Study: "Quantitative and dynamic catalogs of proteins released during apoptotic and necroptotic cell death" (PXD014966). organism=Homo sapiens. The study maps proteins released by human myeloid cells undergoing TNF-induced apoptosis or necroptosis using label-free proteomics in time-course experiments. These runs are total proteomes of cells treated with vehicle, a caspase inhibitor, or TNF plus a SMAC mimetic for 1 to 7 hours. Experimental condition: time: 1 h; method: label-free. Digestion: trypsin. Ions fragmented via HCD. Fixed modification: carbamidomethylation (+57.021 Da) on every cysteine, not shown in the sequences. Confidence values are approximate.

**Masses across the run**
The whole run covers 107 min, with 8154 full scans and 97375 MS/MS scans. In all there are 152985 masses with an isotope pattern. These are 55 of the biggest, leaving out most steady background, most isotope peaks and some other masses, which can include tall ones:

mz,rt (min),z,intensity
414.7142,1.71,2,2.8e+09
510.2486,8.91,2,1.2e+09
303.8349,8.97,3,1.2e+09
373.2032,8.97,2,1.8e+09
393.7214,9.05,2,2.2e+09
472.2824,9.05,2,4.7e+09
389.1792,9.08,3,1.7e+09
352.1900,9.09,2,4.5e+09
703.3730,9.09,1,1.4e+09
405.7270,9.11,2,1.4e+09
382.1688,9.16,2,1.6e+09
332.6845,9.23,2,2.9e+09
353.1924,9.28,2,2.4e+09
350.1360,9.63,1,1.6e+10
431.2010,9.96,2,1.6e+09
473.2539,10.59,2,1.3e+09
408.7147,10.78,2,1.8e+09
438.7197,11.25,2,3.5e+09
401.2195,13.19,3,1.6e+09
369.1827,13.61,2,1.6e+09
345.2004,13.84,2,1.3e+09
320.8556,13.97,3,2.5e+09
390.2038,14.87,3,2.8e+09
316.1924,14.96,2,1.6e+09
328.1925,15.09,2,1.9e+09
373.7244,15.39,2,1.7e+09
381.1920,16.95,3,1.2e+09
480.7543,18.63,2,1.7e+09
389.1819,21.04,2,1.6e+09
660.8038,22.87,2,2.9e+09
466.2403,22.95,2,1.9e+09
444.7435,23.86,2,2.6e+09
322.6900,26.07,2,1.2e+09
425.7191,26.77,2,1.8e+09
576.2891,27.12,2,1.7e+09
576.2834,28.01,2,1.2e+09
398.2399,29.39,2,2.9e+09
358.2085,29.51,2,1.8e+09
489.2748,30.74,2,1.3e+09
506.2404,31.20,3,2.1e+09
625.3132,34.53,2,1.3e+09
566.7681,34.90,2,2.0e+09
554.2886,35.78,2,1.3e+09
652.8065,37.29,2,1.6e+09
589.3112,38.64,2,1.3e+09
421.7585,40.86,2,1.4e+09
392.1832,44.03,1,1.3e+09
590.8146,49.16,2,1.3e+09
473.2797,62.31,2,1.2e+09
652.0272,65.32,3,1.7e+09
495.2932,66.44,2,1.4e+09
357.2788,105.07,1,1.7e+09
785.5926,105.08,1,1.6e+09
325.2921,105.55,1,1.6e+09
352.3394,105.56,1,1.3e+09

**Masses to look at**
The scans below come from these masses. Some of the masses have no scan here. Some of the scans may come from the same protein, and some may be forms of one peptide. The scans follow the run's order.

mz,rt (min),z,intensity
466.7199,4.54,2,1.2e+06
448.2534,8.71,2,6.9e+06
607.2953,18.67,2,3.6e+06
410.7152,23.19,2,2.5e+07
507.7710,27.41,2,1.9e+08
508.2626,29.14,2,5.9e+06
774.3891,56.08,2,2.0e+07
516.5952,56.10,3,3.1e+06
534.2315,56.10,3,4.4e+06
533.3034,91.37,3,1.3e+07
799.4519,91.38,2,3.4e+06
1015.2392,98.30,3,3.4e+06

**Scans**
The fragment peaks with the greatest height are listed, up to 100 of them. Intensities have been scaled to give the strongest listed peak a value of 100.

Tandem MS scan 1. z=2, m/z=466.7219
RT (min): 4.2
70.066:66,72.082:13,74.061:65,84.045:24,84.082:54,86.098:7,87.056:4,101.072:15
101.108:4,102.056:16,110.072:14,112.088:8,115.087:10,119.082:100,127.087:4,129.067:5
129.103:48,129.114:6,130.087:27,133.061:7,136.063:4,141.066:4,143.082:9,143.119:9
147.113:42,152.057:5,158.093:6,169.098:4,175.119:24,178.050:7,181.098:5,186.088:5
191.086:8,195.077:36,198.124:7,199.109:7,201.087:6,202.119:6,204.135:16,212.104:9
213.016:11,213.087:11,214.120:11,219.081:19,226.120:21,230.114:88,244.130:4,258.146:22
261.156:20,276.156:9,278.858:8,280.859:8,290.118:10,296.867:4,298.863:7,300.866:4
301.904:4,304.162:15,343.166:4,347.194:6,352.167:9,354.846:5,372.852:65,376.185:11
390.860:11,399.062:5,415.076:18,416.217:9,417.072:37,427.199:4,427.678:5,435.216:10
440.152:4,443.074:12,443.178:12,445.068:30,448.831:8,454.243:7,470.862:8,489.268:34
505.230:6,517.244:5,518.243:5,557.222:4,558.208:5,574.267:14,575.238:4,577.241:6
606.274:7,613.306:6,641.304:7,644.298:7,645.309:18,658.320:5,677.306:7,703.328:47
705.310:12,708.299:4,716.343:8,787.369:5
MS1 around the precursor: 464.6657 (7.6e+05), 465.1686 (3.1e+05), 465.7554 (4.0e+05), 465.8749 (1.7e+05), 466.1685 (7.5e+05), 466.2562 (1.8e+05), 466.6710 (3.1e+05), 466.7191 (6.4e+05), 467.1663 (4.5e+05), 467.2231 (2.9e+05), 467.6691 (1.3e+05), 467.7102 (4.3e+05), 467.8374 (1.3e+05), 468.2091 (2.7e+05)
Best match: TQPTEDNK
P(correct): 99%
Annotated peaks:
* 70.066 = immonium P
* 74.061 = a1
* 84.045 = immonium E-H2O
* 84.082 = immonium K-NH3
* 87.056 = immonium N
* 101.072 = immonium Q
* 101.108 = immonium K
* 102.056 = immonium E
* 129.103 = y1-H2O
* 130.087 = y1-NH3
* 147.113 = y1
* 202.119 = a2
* 212.104 = b2-H2O
* 213.087 = b2-NH3
* 230.114 = b2
* 244.130 = y2-NH3
* 261.156 = y2
* 343.166 = y6-H2O++
* 352.167 = y6++
* 376.185 = y3
* 443.178 = internal PTED
* 505.230 = y4
* 557.222 = internal PTEDN
* 606.274 = y5
* 703.328 = y6

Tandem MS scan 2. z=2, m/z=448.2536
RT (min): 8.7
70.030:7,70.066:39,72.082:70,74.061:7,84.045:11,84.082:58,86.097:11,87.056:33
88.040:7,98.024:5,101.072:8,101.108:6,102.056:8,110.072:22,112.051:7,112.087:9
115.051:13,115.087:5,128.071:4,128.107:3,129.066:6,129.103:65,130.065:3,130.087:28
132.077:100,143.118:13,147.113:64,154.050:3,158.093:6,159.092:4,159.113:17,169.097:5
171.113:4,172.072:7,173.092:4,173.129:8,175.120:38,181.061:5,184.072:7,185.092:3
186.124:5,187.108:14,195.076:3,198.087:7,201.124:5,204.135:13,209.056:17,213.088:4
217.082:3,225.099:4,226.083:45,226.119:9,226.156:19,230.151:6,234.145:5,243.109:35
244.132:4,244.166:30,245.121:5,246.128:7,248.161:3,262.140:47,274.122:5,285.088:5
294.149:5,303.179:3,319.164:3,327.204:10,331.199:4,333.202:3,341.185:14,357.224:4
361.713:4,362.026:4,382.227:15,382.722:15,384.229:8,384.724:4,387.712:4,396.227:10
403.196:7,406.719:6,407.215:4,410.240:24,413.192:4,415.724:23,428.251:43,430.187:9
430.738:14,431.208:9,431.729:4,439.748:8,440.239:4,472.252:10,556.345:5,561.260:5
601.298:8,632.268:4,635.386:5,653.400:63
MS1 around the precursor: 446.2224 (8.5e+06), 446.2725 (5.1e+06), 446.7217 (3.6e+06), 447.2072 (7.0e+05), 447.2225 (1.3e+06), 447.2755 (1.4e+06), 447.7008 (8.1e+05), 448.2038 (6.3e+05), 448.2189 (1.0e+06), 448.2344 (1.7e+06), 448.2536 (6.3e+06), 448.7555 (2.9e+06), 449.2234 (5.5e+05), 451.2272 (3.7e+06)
Best match: NQPKPSPK
P(correct): 99%
Annotated peaks:
* 70.066 = immonium P
* 84.045 = immonium Q-NH3
* 84.082 = immonium K-NH3
* 87.056 = a1
* 101.072 = immonium Q
* 101.108 = immonium K
* 129.103 = y1-H2O
* 130.087 = y1-NH3
* 147.113 = y1
* 225.099 = b2-H2O
* 226.083 = b2-NH3
* 226.119 = b4-NH3++
* 226.156 = y2-H2O
* 243.109 = b2
* 244.166 = y2
* 327.204 = y6++
* 331.199 = y3
* 382.227 = y7-H2O++
* 382.722 = y7-NH3++
* 410.240 = y4-H2O
* 428.251 = y4
* 556.345 = y5
* 635.386 = y6-H2O
* 653.400 = y6

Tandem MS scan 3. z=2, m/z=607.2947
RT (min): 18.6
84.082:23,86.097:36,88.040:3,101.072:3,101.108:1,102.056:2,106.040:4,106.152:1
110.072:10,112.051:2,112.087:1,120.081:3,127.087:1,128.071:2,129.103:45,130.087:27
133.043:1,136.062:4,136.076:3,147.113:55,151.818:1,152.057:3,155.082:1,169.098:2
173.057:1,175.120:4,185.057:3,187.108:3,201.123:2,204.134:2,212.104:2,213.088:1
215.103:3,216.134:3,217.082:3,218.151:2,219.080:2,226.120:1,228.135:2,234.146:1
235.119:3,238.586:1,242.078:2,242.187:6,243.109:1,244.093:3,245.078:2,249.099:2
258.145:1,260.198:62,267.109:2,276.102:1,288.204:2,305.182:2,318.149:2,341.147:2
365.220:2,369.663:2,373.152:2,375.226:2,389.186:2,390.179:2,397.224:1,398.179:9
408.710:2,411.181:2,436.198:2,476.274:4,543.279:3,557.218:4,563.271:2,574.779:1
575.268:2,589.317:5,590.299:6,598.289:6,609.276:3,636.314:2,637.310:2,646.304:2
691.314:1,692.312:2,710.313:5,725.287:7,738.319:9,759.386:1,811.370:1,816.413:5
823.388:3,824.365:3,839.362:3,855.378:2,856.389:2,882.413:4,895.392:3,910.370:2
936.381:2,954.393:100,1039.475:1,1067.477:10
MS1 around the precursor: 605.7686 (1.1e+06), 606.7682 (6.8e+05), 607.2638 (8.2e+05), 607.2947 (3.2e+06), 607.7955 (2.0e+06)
Best match: SN(-17.03)GRPNETDIK
P(correct): 70%
Annotated peaks:
* 84.082 = immonium K-NH3
* 86.097 = immonium L/I
* 88.040 = immonium D
* 101.108 = immonium K
* 102.056 = immonium E
* 112.087 = immonium R-NH3
* 129.103 = y1-H2O
* 130.087 = y1-NH3
* 147.113 = y1
* 185.057 = b2
* 212.104 = internal PN
* 217.082 = internal TD
* 242.078 = b3
* 242.187 = y2-H2O
* 244.093 = internal NE
* 260.198 = y2
* 341.147 = internal PNE
* 369.663 = b7++
* 375.226 = y3
* 398.179 = b4
* 408.710 = y7++
* 411.181 = b8-H2O++
* 476.274 = y4
* 557.218 = internal PNETD
* 598.289 = p-H2O++
* 609.276 = b6
* 738.319 = b7
* 811.370 = a8
* 816.413 = y7
* 839.362 = b8
* 936.381 = b9-H2O
* 954.393 = b9
* 1067.477 = b10

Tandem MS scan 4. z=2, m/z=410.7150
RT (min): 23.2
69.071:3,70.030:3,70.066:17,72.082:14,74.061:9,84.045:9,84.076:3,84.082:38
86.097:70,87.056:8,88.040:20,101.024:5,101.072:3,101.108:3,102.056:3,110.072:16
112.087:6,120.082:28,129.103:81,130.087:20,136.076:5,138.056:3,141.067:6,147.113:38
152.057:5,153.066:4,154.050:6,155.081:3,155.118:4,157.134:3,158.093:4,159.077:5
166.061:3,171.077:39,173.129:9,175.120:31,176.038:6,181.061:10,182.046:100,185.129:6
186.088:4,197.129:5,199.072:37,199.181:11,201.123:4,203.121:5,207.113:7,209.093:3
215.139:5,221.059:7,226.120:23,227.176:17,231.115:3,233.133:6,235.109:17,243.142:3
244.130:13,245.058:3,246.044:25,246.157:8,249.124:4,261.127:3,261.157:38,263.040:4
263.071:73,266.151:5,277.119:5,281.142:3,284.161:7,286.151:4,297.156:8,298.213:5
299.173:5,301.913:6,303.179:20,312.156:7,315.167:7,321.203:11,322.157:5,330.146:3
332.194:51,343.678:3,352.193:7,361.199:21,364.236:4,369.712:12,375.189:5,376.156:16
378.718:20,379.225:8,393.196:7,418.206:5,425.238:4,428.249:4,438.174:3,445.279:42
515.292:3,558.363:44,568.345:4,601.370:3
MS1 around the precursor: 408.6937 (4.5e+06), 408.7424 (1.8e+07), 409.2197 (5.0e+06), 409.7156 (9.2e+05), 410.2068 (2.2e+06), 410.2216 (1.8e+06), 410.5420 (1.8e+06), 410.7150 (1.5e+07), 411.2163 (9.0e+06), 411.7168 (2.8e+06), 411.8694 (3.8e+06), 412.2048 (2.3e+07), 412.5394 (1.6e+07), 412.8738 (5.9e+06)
Best match: DM(+15.99)LLANK
P(correct): 99%
Annotated peaks:
* 84.082 = immonium K-NH3
* 86.097 = immonium L/I
* 87.056 = immonium N
* 88.040 = a1
* 101.108 = immonium K
* 129.103 = y1-H2O
* 130.087 = y1-NH3
* 147.113 = y1
* 199.072 = b2-CH4SO
* 244.130 = y2-NH3
* 245.058 = b2-H2O
* 261.157 = y2
* 263.071 = b2
* 298.213 = internal LLA
* 299.173 = internal LAN
* 312.156 = b3-CH4SO
* 315.167 = y3-NH3
* 332.194 = y3
* 376.156 = b3
* 378.718 = p-CH4SO++
* 425.238 = b4-CH4SO
* 428.249 = y4-NH3
* 445.279 = y4
* 558.363 = y5

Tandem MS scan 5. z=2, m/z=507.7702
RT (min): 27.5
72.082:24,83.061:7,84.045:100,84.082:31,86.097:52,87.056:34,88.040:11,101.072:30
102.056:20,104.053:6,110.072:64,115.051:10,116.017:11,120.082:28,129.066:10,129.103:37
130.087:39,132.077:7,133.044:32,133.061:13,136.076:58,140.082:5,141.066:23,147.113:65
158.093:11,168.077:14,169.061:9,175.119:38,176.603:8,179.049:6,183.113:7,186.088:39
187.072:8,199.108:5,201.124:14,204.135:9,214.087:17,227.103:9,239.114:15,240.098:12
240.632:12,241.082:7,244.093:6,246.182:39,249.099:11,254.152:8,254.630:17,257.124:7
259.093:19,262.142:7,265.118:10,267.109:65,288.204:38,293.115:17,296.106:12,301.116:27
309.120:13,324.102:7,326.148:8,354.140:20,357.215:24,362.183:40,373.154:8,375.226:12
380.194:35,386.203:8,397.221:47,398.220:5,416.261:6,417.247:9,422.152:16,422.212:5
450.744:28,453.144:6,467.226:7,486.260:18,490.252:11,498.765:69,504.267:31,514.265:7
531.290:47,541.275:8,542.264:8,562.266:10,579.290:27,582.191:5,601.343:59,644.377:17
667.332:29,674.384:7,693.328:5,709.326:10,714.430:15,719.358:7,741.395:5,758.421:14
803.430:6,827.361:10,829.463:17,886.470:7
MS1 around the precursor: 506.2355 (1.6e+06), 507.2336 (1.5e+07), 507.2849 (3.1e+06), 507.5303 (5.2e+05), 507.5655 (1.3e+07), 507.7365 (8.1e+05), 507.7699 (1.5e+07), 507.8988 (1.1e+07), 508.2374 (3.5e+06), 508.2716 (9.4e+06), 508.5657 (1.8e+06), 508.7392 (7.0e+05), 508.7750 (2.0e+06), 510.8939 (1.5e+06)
Best match: QGANINEIR
P(correct): 99%
Annotated peaks:
* 84.045 = immonium E-H2O
* 86.097 = immonium L/I
* 87.056 = immonium N
* 101.072 = a1
* 102.056 = immonium E
* 158.093 = a2
* 168.077 = b2-H2O
* 169.061 = b2-NH3
* 175.119 = y1
* 186.088 = b2
* 239.114 = b3-H2O
* 240.098 = b3-NH3
* 257.124 = b3
* 288.204 = y2
* 354.140 = b4-NH3
* 417.247 = y3
* 467.226 = b5-NH3
* 498.765 = p-H2O++
* 514.265 = y4-NH3
* 531.290 = y4
* 644.377 = y5
* 709.326 = b7-H2O
* 741.395 = y6-NH3
* 758.421 = y6
* 829.463 = y7
* 886.470 = y8
Probable co-eluting peptide: HELQANCYEEVK (3+, m/z 507.23): y1 147.113, y2 246.182, b2 267.109, y3 375.226, b3 380.194, y4 504.267, b5 579.290, y5 667.332, y6 827.361

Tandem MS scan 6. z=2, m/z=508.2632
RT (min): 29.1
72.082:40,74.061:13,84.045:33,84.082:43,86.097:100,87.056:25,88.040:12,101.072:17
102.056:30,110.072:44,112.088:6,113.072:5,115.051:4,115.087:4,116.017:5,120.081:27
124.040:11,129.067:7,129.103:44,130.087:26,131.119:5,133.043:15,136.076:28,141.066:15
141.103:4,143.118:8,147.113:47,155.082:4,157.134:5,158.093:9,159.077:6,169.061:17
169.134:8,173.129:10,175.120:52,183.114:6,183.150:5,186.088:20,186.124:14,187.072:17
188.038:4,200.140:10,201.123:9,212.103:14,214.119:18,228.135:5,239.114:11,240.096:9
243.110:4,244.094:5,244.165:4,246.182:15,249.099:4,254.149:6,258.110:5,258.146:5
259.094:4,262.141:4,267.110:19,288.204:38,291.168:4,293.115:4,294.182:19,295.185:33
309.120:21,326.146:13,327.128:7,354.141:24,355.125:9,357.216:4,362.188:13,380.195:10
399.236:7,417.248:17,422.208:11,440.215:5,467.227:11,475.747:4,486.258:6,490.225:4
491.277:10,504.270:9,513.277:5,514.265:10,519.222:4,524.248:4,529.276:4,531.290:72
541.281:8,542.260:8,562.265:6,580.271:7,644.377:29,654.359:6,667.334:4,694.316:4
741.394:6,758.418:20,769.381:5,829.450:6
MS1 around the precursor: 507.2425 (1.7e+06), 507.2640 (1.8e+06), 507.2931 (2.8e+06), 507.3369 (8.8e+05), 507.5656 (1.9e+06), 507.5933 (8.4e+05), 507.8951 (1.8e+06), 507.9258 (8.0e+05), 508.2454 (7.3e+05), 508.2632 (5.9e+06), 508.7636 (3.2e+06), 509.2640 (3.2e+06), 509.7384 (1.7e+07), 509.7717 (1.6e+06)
Against scan 5, the neutral mass is about 0.99 Da heavier. Shared peaks include that scan's y1, y2, y3, y4, y5, y6 and y7. Shifted by that mass: scan 5's b2 to 187.072, b3 to 258.110.
Best match: Q(+0.98)GANINEIR
P(correct): 99%
Annotated peaks:
* 84.045 = immonium E-H2O
* 86.097 = immonium L/I
* 87.056 = immonium N
* 102.056 = a1
* 112.088 = immonium R-NH3
* 158.093 = y1-NH3
* 159.077 = a2
* 169.061 = b2-H2O
* 175.120 = y1
* 187.072 = b2
* 240.096 = b3-H2O
* 243.110 = internal GAN
* 258.110 = b3
* 288.204 = y2
* 354.141 = b4-H2O
* 355.125 = b4-NH3
* 399.236 = y3-H2O
* 417.248 = y3
* 467.227 = b5-H2O
* 513.277 = y4-H2O
* 514.265 = y4-NH3
* 531.290 = y4
* 644.377 = y5
* 741.394 = y6-NH3
* 758.418 = y6
* 829.450 = y7

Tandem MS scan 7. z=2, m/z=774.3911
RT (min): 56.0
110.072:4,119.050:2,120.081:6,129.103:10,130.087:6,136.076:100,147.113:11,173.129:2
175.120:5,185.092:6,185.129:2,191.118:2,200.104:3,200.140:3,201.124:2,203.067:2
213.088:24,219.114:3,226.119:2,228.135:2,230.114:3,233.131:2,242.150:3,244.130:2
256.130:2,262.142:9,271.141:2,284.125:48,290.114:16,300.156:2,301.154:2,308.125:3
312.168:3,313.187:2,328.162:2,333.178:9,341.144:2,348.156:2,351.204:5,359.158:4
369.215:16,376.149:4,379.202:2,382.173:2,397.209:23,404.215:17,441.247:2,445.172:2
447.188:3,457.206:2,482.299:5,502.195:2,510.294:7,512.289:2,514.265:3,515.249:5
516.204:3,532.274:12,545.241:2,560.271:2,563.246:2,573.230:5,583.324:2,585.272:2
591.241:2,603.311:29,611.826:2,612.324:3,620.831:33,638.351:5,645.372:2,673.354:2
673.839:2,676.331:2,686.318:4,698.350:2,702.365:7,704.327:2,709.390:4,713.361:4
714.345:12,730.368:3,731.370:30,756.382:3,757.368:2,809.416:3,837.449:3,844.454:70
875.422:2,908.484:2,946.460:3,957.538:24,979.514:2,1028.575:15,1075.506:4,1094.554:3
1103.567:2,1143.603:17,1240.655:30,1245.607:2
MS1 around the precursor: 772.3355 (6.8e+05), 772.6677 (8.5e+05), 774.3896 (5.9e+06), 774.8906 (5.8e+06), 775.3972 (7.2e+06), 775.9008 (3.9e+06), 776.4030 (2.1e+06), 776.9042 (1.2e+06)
Best match: GSYPDAILQAQAADK
P(correct): 99%
Annotated peaks:
* 129.103 = y1-H2O
* 130.087 = y1-NH3
* 136.076 = immonium Y
* 147.113 = y1
* 185.092 = internal PD-CO
* 185.129 = internal AI
* 200.104 = internal QA
* 213.088 = internal PD
* 242.150 = internal LQ
* 244.130 = y2-H2O
* 262.142 = y2
* 271.141 = internal AQA
* 284.125 = internal PDA
* 290.114 = b3-H2O
* 300.156 = internal DAI
* 308.125 = b3
* 313.187 = internal LQA
* 328.162 = internal QAQ
* 333.178 = y3
* 348.156 = internal SYP
* 376.149 = internal YPD
* 397.209 = internal PDAI
* 404.215 = y4
* 441.247 = internal LQAQ
* 447.188 = internal YPDA
* 502.195 = b5-H2O
* 510.294 = internal PDAIL
* 514.265 = y5-H2O
* 515.249 = y5-NH3
* 532.274 = y5
* 563.246 = a6
* 573.230 = b6-H2O
* 591.241 = b6
* 603.311 = y6
* 611.826 = y12-H2O++
* 612.324 = y12-NH3++
* 620.831 = y12++
* 638.351 = internal PDAILQ
* 676.331 = a7
* 686.318 = b7-H2O
* 702.365 = y13++
* 704.327 = b7
* 713.361 = y7-H2O
* 714.345 = y7-NH3
* 731.370 = y7
* 844.454 = y8
* 957.538 = y9
* 1028.575 = y10
* 1143.603 = y11
* 1240.655 = y12

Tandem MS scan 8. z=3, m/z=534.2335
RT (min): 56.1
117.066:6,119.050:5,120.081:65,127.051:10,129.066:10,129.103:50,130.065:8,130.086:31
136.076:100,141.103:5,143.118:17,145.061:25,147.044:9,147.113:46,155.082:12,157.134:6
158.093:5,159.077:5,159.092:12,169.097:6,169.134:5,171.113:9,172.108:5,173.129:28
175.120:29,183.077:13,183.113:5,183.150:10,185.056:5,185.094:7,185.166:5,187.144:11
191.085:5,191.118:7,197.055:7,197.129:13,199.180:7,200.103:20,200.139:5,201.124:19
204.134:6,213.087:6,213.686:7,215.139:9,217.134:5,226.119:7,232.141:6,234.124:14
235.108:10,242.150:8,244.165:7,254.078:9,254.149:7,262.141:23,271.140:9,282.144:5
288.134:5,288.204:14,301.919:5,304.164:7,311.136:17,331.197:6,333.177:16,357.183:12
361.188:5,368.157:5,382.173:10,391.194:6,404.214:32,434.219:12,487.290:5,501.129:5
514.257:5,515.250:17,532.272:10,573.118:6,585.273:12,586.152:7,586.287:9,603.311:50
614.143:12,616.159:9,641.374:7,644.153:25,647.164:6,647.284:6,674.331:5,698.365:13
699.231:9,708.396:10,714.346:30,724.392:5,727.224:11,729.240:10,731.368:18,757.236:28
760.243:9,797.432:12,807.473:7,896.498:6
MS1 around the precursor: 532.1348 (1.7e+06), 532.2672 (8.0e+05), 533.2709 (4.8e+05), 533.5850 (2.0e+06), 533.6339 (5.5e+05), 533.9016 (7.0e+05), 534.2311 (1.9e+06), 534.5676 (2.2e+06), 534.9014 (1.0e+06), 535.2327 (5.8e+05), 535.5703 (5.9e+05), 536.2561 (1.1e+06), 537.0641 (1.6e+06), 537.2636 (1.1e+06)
Compared with scan 7, this peptide measures about 52.91 Da heavier. The peaks in common include scan 7's y1, y2, y3, y4, y5, y6 and y7. Shifted by that mass, divided by the ion's charge: scan 7's b6 to 644.153, b7 to 757.236, y12++ to 647.284.
Best match: GSYPDAILQAQAADK with an iron(III) ion in place of three protons (+52.911 Da) (unlocalised)
P(correct): 90%
Annotated peaks:
* 117.066 = a2
* 127.051 = b2-H2O
* 129.103 = y1-H2O
* 130.086 = y1-NH3
* 136.076 = immonium Y
* 145.061 = b2
* 147.113 = y1
* 262.141 = y2
* 271.140 = internal AQA
* 333.177 = y3
* 357.183 = y7-H2O++
* 404.214 = y4
* 514.257 = y5-H2O
* 515.250 = y5-NH3
* 532.272 = y5
* 573.118 = b5
* 586.287 = y6-NH3
* 603.311 = y6
* 616.159 = a6
* 644.153 = b6
* 647.284 = y12++
* 714.346 = y7-NH3
* 729.240 = a7
* 731.368 = y7
* 757.236 = b7

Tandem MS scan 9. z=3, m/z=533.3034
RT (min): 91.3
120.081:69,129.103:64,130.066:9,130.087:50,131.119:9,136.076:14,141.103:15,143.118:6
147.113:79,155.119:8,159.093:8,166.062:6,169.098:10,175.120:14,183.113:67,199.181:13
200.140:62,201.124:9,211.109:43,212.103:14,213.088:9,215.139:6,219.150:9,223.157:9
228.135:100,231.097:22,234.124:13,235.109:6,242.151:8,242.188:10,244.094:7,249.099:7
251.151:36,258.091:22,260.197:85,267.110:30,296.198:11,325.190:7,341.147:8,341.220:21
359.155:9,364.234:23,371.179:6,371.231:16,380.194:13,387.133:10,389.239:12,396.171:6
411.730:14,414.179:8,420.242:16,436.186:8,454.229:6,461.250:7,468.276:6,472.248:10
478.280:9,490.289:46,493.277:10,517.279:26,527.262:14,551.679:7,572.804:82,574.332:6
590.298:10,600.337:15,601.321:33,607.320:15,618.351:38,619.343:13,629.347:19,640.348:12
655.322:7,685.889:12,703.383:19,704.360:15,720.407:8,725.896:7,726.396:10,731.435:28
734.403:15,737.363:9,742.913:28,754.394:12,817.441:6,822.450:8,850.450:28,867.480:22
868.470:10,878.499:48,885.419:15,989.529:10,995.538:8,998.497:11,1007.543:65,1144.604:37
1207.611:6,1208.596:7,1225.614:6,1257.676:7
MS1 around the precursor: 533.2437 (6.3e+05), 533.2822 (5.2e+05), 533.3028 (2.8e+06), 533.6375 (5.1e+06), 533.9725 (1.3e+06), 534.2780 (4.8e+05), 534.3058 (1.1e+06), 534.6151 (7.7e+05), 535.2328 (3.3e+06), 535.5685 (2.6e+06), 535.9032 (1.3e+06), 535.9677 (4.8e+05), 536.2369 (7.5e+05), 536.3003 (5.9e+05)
Best match: LNLLHEFLQTEIK
P(correct): 99%
Annotated peaks:
* 120.081 = immonium F
* 129.103 = y1-H2O
* 130.087 = y1-NH3
* 147.113 = y1
* 200.140 = a2
* 211.109 = b2-NH3
* 213.088 = internal TE-H2O
* 223.157 = internal LH-CO
* 228.135 = b2
* 231.097 = internal TE
* 242.151 = internal LQ
* 242.188 = y2-H2O
* 249.099 = internal HE-H2O
* 251.151 = internal LH
* 260.197 = y2
* 267.110 = internal HE
* 341.147 = internal QTE-H2O
* 341.220 = b3
* 359.155 = internal QTE
* 364.234 = internal LLH
* 371.231 = y3-H2O
* 380.194 = internal LHE
* 389.239 = y3
* 396.171 = internal HEF-H2O
* 414.179 = internal HEF
* 478.280 = internal NLLH
* 490.289 = y4
* 493.277 = internal LLHE
* 527.262 = internal LHEF
* 572.804 = y9++
* 574.332 = b5-NH3
* 600.337 = y5-H2O
* 601.321 = y5-NH3
* 618.351 = y5
* 629.347 = y10++
* 685.889 = y11++
* 703.383 = b6-NH3
* 720.407 = b6
* 726.396 = b12++
* 731.435 = y6
* 734.403 = y12-NH3++
* 742.913 = y12++
* 850.450 = b7-NH3
* 867.480 = b7
* 878.499 = y7
* 989.529 = y8-H2O
* 1007.543 = y8
* 1144.604 = y9
* 1257.676 = y10

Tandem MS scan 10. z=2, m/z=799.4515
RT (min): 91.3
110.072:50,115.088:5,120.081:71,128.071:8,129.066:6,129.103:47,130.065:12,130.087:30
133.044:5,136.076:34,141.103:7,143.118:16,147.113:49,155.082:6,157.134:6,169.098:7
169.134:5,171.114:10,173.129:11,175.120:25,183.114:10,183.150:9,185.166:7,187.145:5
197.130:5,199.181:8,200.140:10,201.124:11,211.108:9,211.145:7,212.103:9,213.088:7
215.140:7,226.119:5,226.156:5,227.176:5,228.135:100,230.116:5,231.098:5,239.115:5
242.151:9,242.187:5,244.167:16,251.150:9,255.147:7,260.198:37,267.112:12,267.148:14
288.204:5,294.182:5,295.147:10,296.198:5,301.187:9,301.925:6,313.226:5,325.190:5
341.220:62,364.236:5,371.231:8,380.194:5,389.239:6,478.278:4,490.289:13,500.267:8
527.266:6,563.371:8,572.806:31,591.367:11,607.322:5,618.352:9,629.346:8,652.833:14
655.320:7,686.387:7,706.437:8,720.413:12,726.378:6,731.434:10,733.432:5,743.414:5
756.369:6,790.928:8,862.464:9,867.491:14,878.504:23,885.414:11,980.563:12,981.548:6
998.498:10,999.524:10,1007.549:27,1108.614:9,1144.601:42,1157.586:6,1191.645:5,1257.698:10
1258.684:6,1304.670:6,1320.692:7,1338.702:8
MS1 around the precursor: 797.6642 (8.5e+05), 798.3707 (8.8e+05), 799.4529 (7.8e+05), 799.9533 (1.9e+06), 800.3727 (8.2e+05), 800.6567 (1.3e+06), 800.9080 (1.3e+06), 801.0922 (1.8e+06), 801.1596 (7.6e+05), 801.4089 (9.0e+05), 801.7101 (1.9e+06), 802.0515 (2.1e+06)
The same neutral mass as scan 9, at another charge and at about the same time. Recurring here: scan 9's y5, y6, y7, y8, y9, y9++, y10 and y10++.
Best match: LNLLHEFLQTEIK
P(correct): 99%
Annotated peaks:
* 110.072 = immonium H
* 120.081 = immonium F
* 129.103 = y1-H2O
* 130.087 = y1-NH3
* 147.113 = y1
* 199.181 = internal LL-CO
* 200.140 = a2
* 211.108 = b2-NH3
* 212.103 = internal QT-H2O
* 213.088 = internal TE-H2O
* 227.176 = internal LL
* 228.135 = b2
* 230.116 = internal QT
* 231.098 = internal TE
* 239.115 = internal HE-CO
* 242.151 = internal LQ
* 242.187 = y2-H2O
* 251.150 = internal LH
* 260.198 = y2
* 267.112 = internal HE
* 313.226 = a3
* 341.220 = b3
* 364.236 = internal LLH
* 371.231 = y3-H2O
* 380.194 = internal LHE
* 389.239 = y3
* 478.278 = internal NLLH
* 490.289 = y4
* 527.266 = internal LHEF
* 563.371 = a5
* 572.806 = y9++
* 591.367 = b5
* 618.352 = y5
* 629.346 = y10++
* 720.413 = b6
* 731.434 = y6
* 790.928 = p-NH3++
* 878.504 = y7
* 980.563 = b8
* 1007.549 = y8
* 1108.614 = b9
* 1144.601 = y9
* 1191.645 = b10-H2O
* 1257.698 = y10
* 1320.692 = b11-H2O
* 1338.702 = b11

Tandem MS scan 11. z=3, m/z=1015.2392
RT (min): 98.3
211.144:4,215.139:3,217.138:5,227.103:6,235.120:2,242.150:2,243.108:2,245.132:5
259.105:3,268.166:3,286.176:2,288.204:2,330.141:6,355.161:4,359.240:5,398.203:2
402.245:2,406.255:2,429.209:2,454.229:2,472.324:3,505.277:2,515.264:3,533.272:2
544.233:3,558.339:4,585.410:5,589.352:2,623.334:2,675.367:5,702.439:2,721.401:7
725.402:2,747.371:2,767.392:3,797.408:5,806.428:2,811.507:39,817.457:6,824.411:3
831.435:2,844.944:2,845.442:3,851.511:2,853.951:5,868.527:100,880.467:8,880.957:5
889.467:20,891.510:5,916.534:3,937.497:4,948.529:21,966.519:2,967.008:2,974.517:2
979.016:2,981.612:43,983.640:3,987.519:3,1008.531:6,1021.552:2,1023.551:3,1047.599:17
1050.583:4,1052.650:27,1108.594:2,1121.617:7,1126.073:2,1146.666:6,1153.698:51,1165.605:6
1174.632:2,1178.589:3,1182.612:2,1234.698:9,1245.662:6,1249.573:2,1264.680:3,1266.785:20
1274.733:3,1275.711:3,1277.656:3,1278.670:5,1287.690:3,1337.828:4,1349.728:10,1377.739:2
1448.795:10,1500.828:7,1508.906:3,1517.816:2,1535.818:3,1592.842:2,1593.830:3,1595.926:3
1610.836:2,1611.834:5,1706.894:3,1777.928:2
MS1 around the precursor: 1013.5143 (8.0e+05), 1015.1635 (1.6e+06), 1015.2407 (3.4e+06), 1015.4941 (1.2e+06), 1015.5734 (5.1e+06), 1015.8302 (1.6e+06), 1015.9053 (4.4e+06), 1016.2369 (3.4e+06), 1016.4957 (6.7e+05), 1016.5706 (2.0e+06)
Best match: ALGSGFPHLQLLDVSGNALTALGPELLALR
P(correct): 99%
Annotated peaks:
* 215.139 = internal LT
* 227.103 = internal PE
* 235.120 = internal PH
* 242.150 = b3
* 243.108 = internal GNA
* 259.105 = internal SGN
* 268.166 = internal LGP
* 286.176 = internal ALT
* 288.204 = y2
* 330.141 = internal SGNA
* 359.240 = y3
* 406.255 = y7++
* 472.324 = y4
* 505.277 = a6
* 515.264 = b6-H2O
* 533.272 = b6
* 585.410 = y5
* 589.352 = internal PHLQL
* 675.367 = b13++
* 767.392 = b8
* 811.507 = y7
* 844.944 = b17-H2O++
* 845.442 = b17-NH3++
* 853.951 = b17++
* 868.527 = y8
* 880.467 = b9
* 880.957 = b18-NH3++
* 889.467 = b18++
* 937.497 = b19-NH3++
* 981.612 = y9
* 987.519 = b20-H2O++
* 1008.531 = b10
* 1023.551 = b21-NH3++
* 1052.650 = y10
* 1108.594 = b23-NH3++
* 1121.617 = b11
* 1153.698 = y11
* 1234.698 = b12
* 1266.785 = y12
* 1337.828 = y13
* 1349.728 = b13
* 1448.795 = b14
* 1517.816 = b15-H2O
* 1535.818 = b15
* 1592.842 = b16
* 1595.926 = y16
* 1706.894 = b17
* 1777.928 = b18

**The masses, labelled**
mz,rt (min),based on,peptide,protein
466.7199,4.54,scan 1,TQPTEDNK,DNMT1
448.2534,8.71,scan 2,NQPKPSPK,LRPAP1
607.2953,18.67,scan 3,SN(-17.03)GRPNETDIK (uncertain),"DNMT1, if the peptide is right"
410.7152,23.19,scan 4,DM(+15.99)LLANK,RPLP0 (or a close relative)
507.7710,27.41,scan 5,QGANINEIR,PCBP1
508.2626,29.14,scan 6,Q(+0.98)GANINEIR,PCBP1
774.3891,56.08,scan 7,GSYPDAILQAQAADK,SERPINB2
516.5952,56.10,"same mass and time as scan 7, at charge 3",GSYPDAILQAQAADK,SERPINB2
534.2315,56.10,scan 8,GSYPDAILQAQAADK with an iron(III) ion in place of three protons (+52.911 Da) (unlocalised),SERPINB2
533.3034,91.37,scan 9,LNLLHEFLQTEIK,DNMT1
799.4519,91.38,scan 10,LNLLHEFLQTEIK,DNMT1
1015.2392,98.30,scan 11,ALGSGFPHLQLLDVSGNALTALGPELLALR,LRRC58

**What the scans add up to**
- Scans 1, 9 and 10: 2 peptides of DNA (cytosine-5)-methyltransferase 1 (DNMT1, P26358). These scans cover residues 46-58 and 882-889 of its 1616 residues. Scan 3 may belong here too.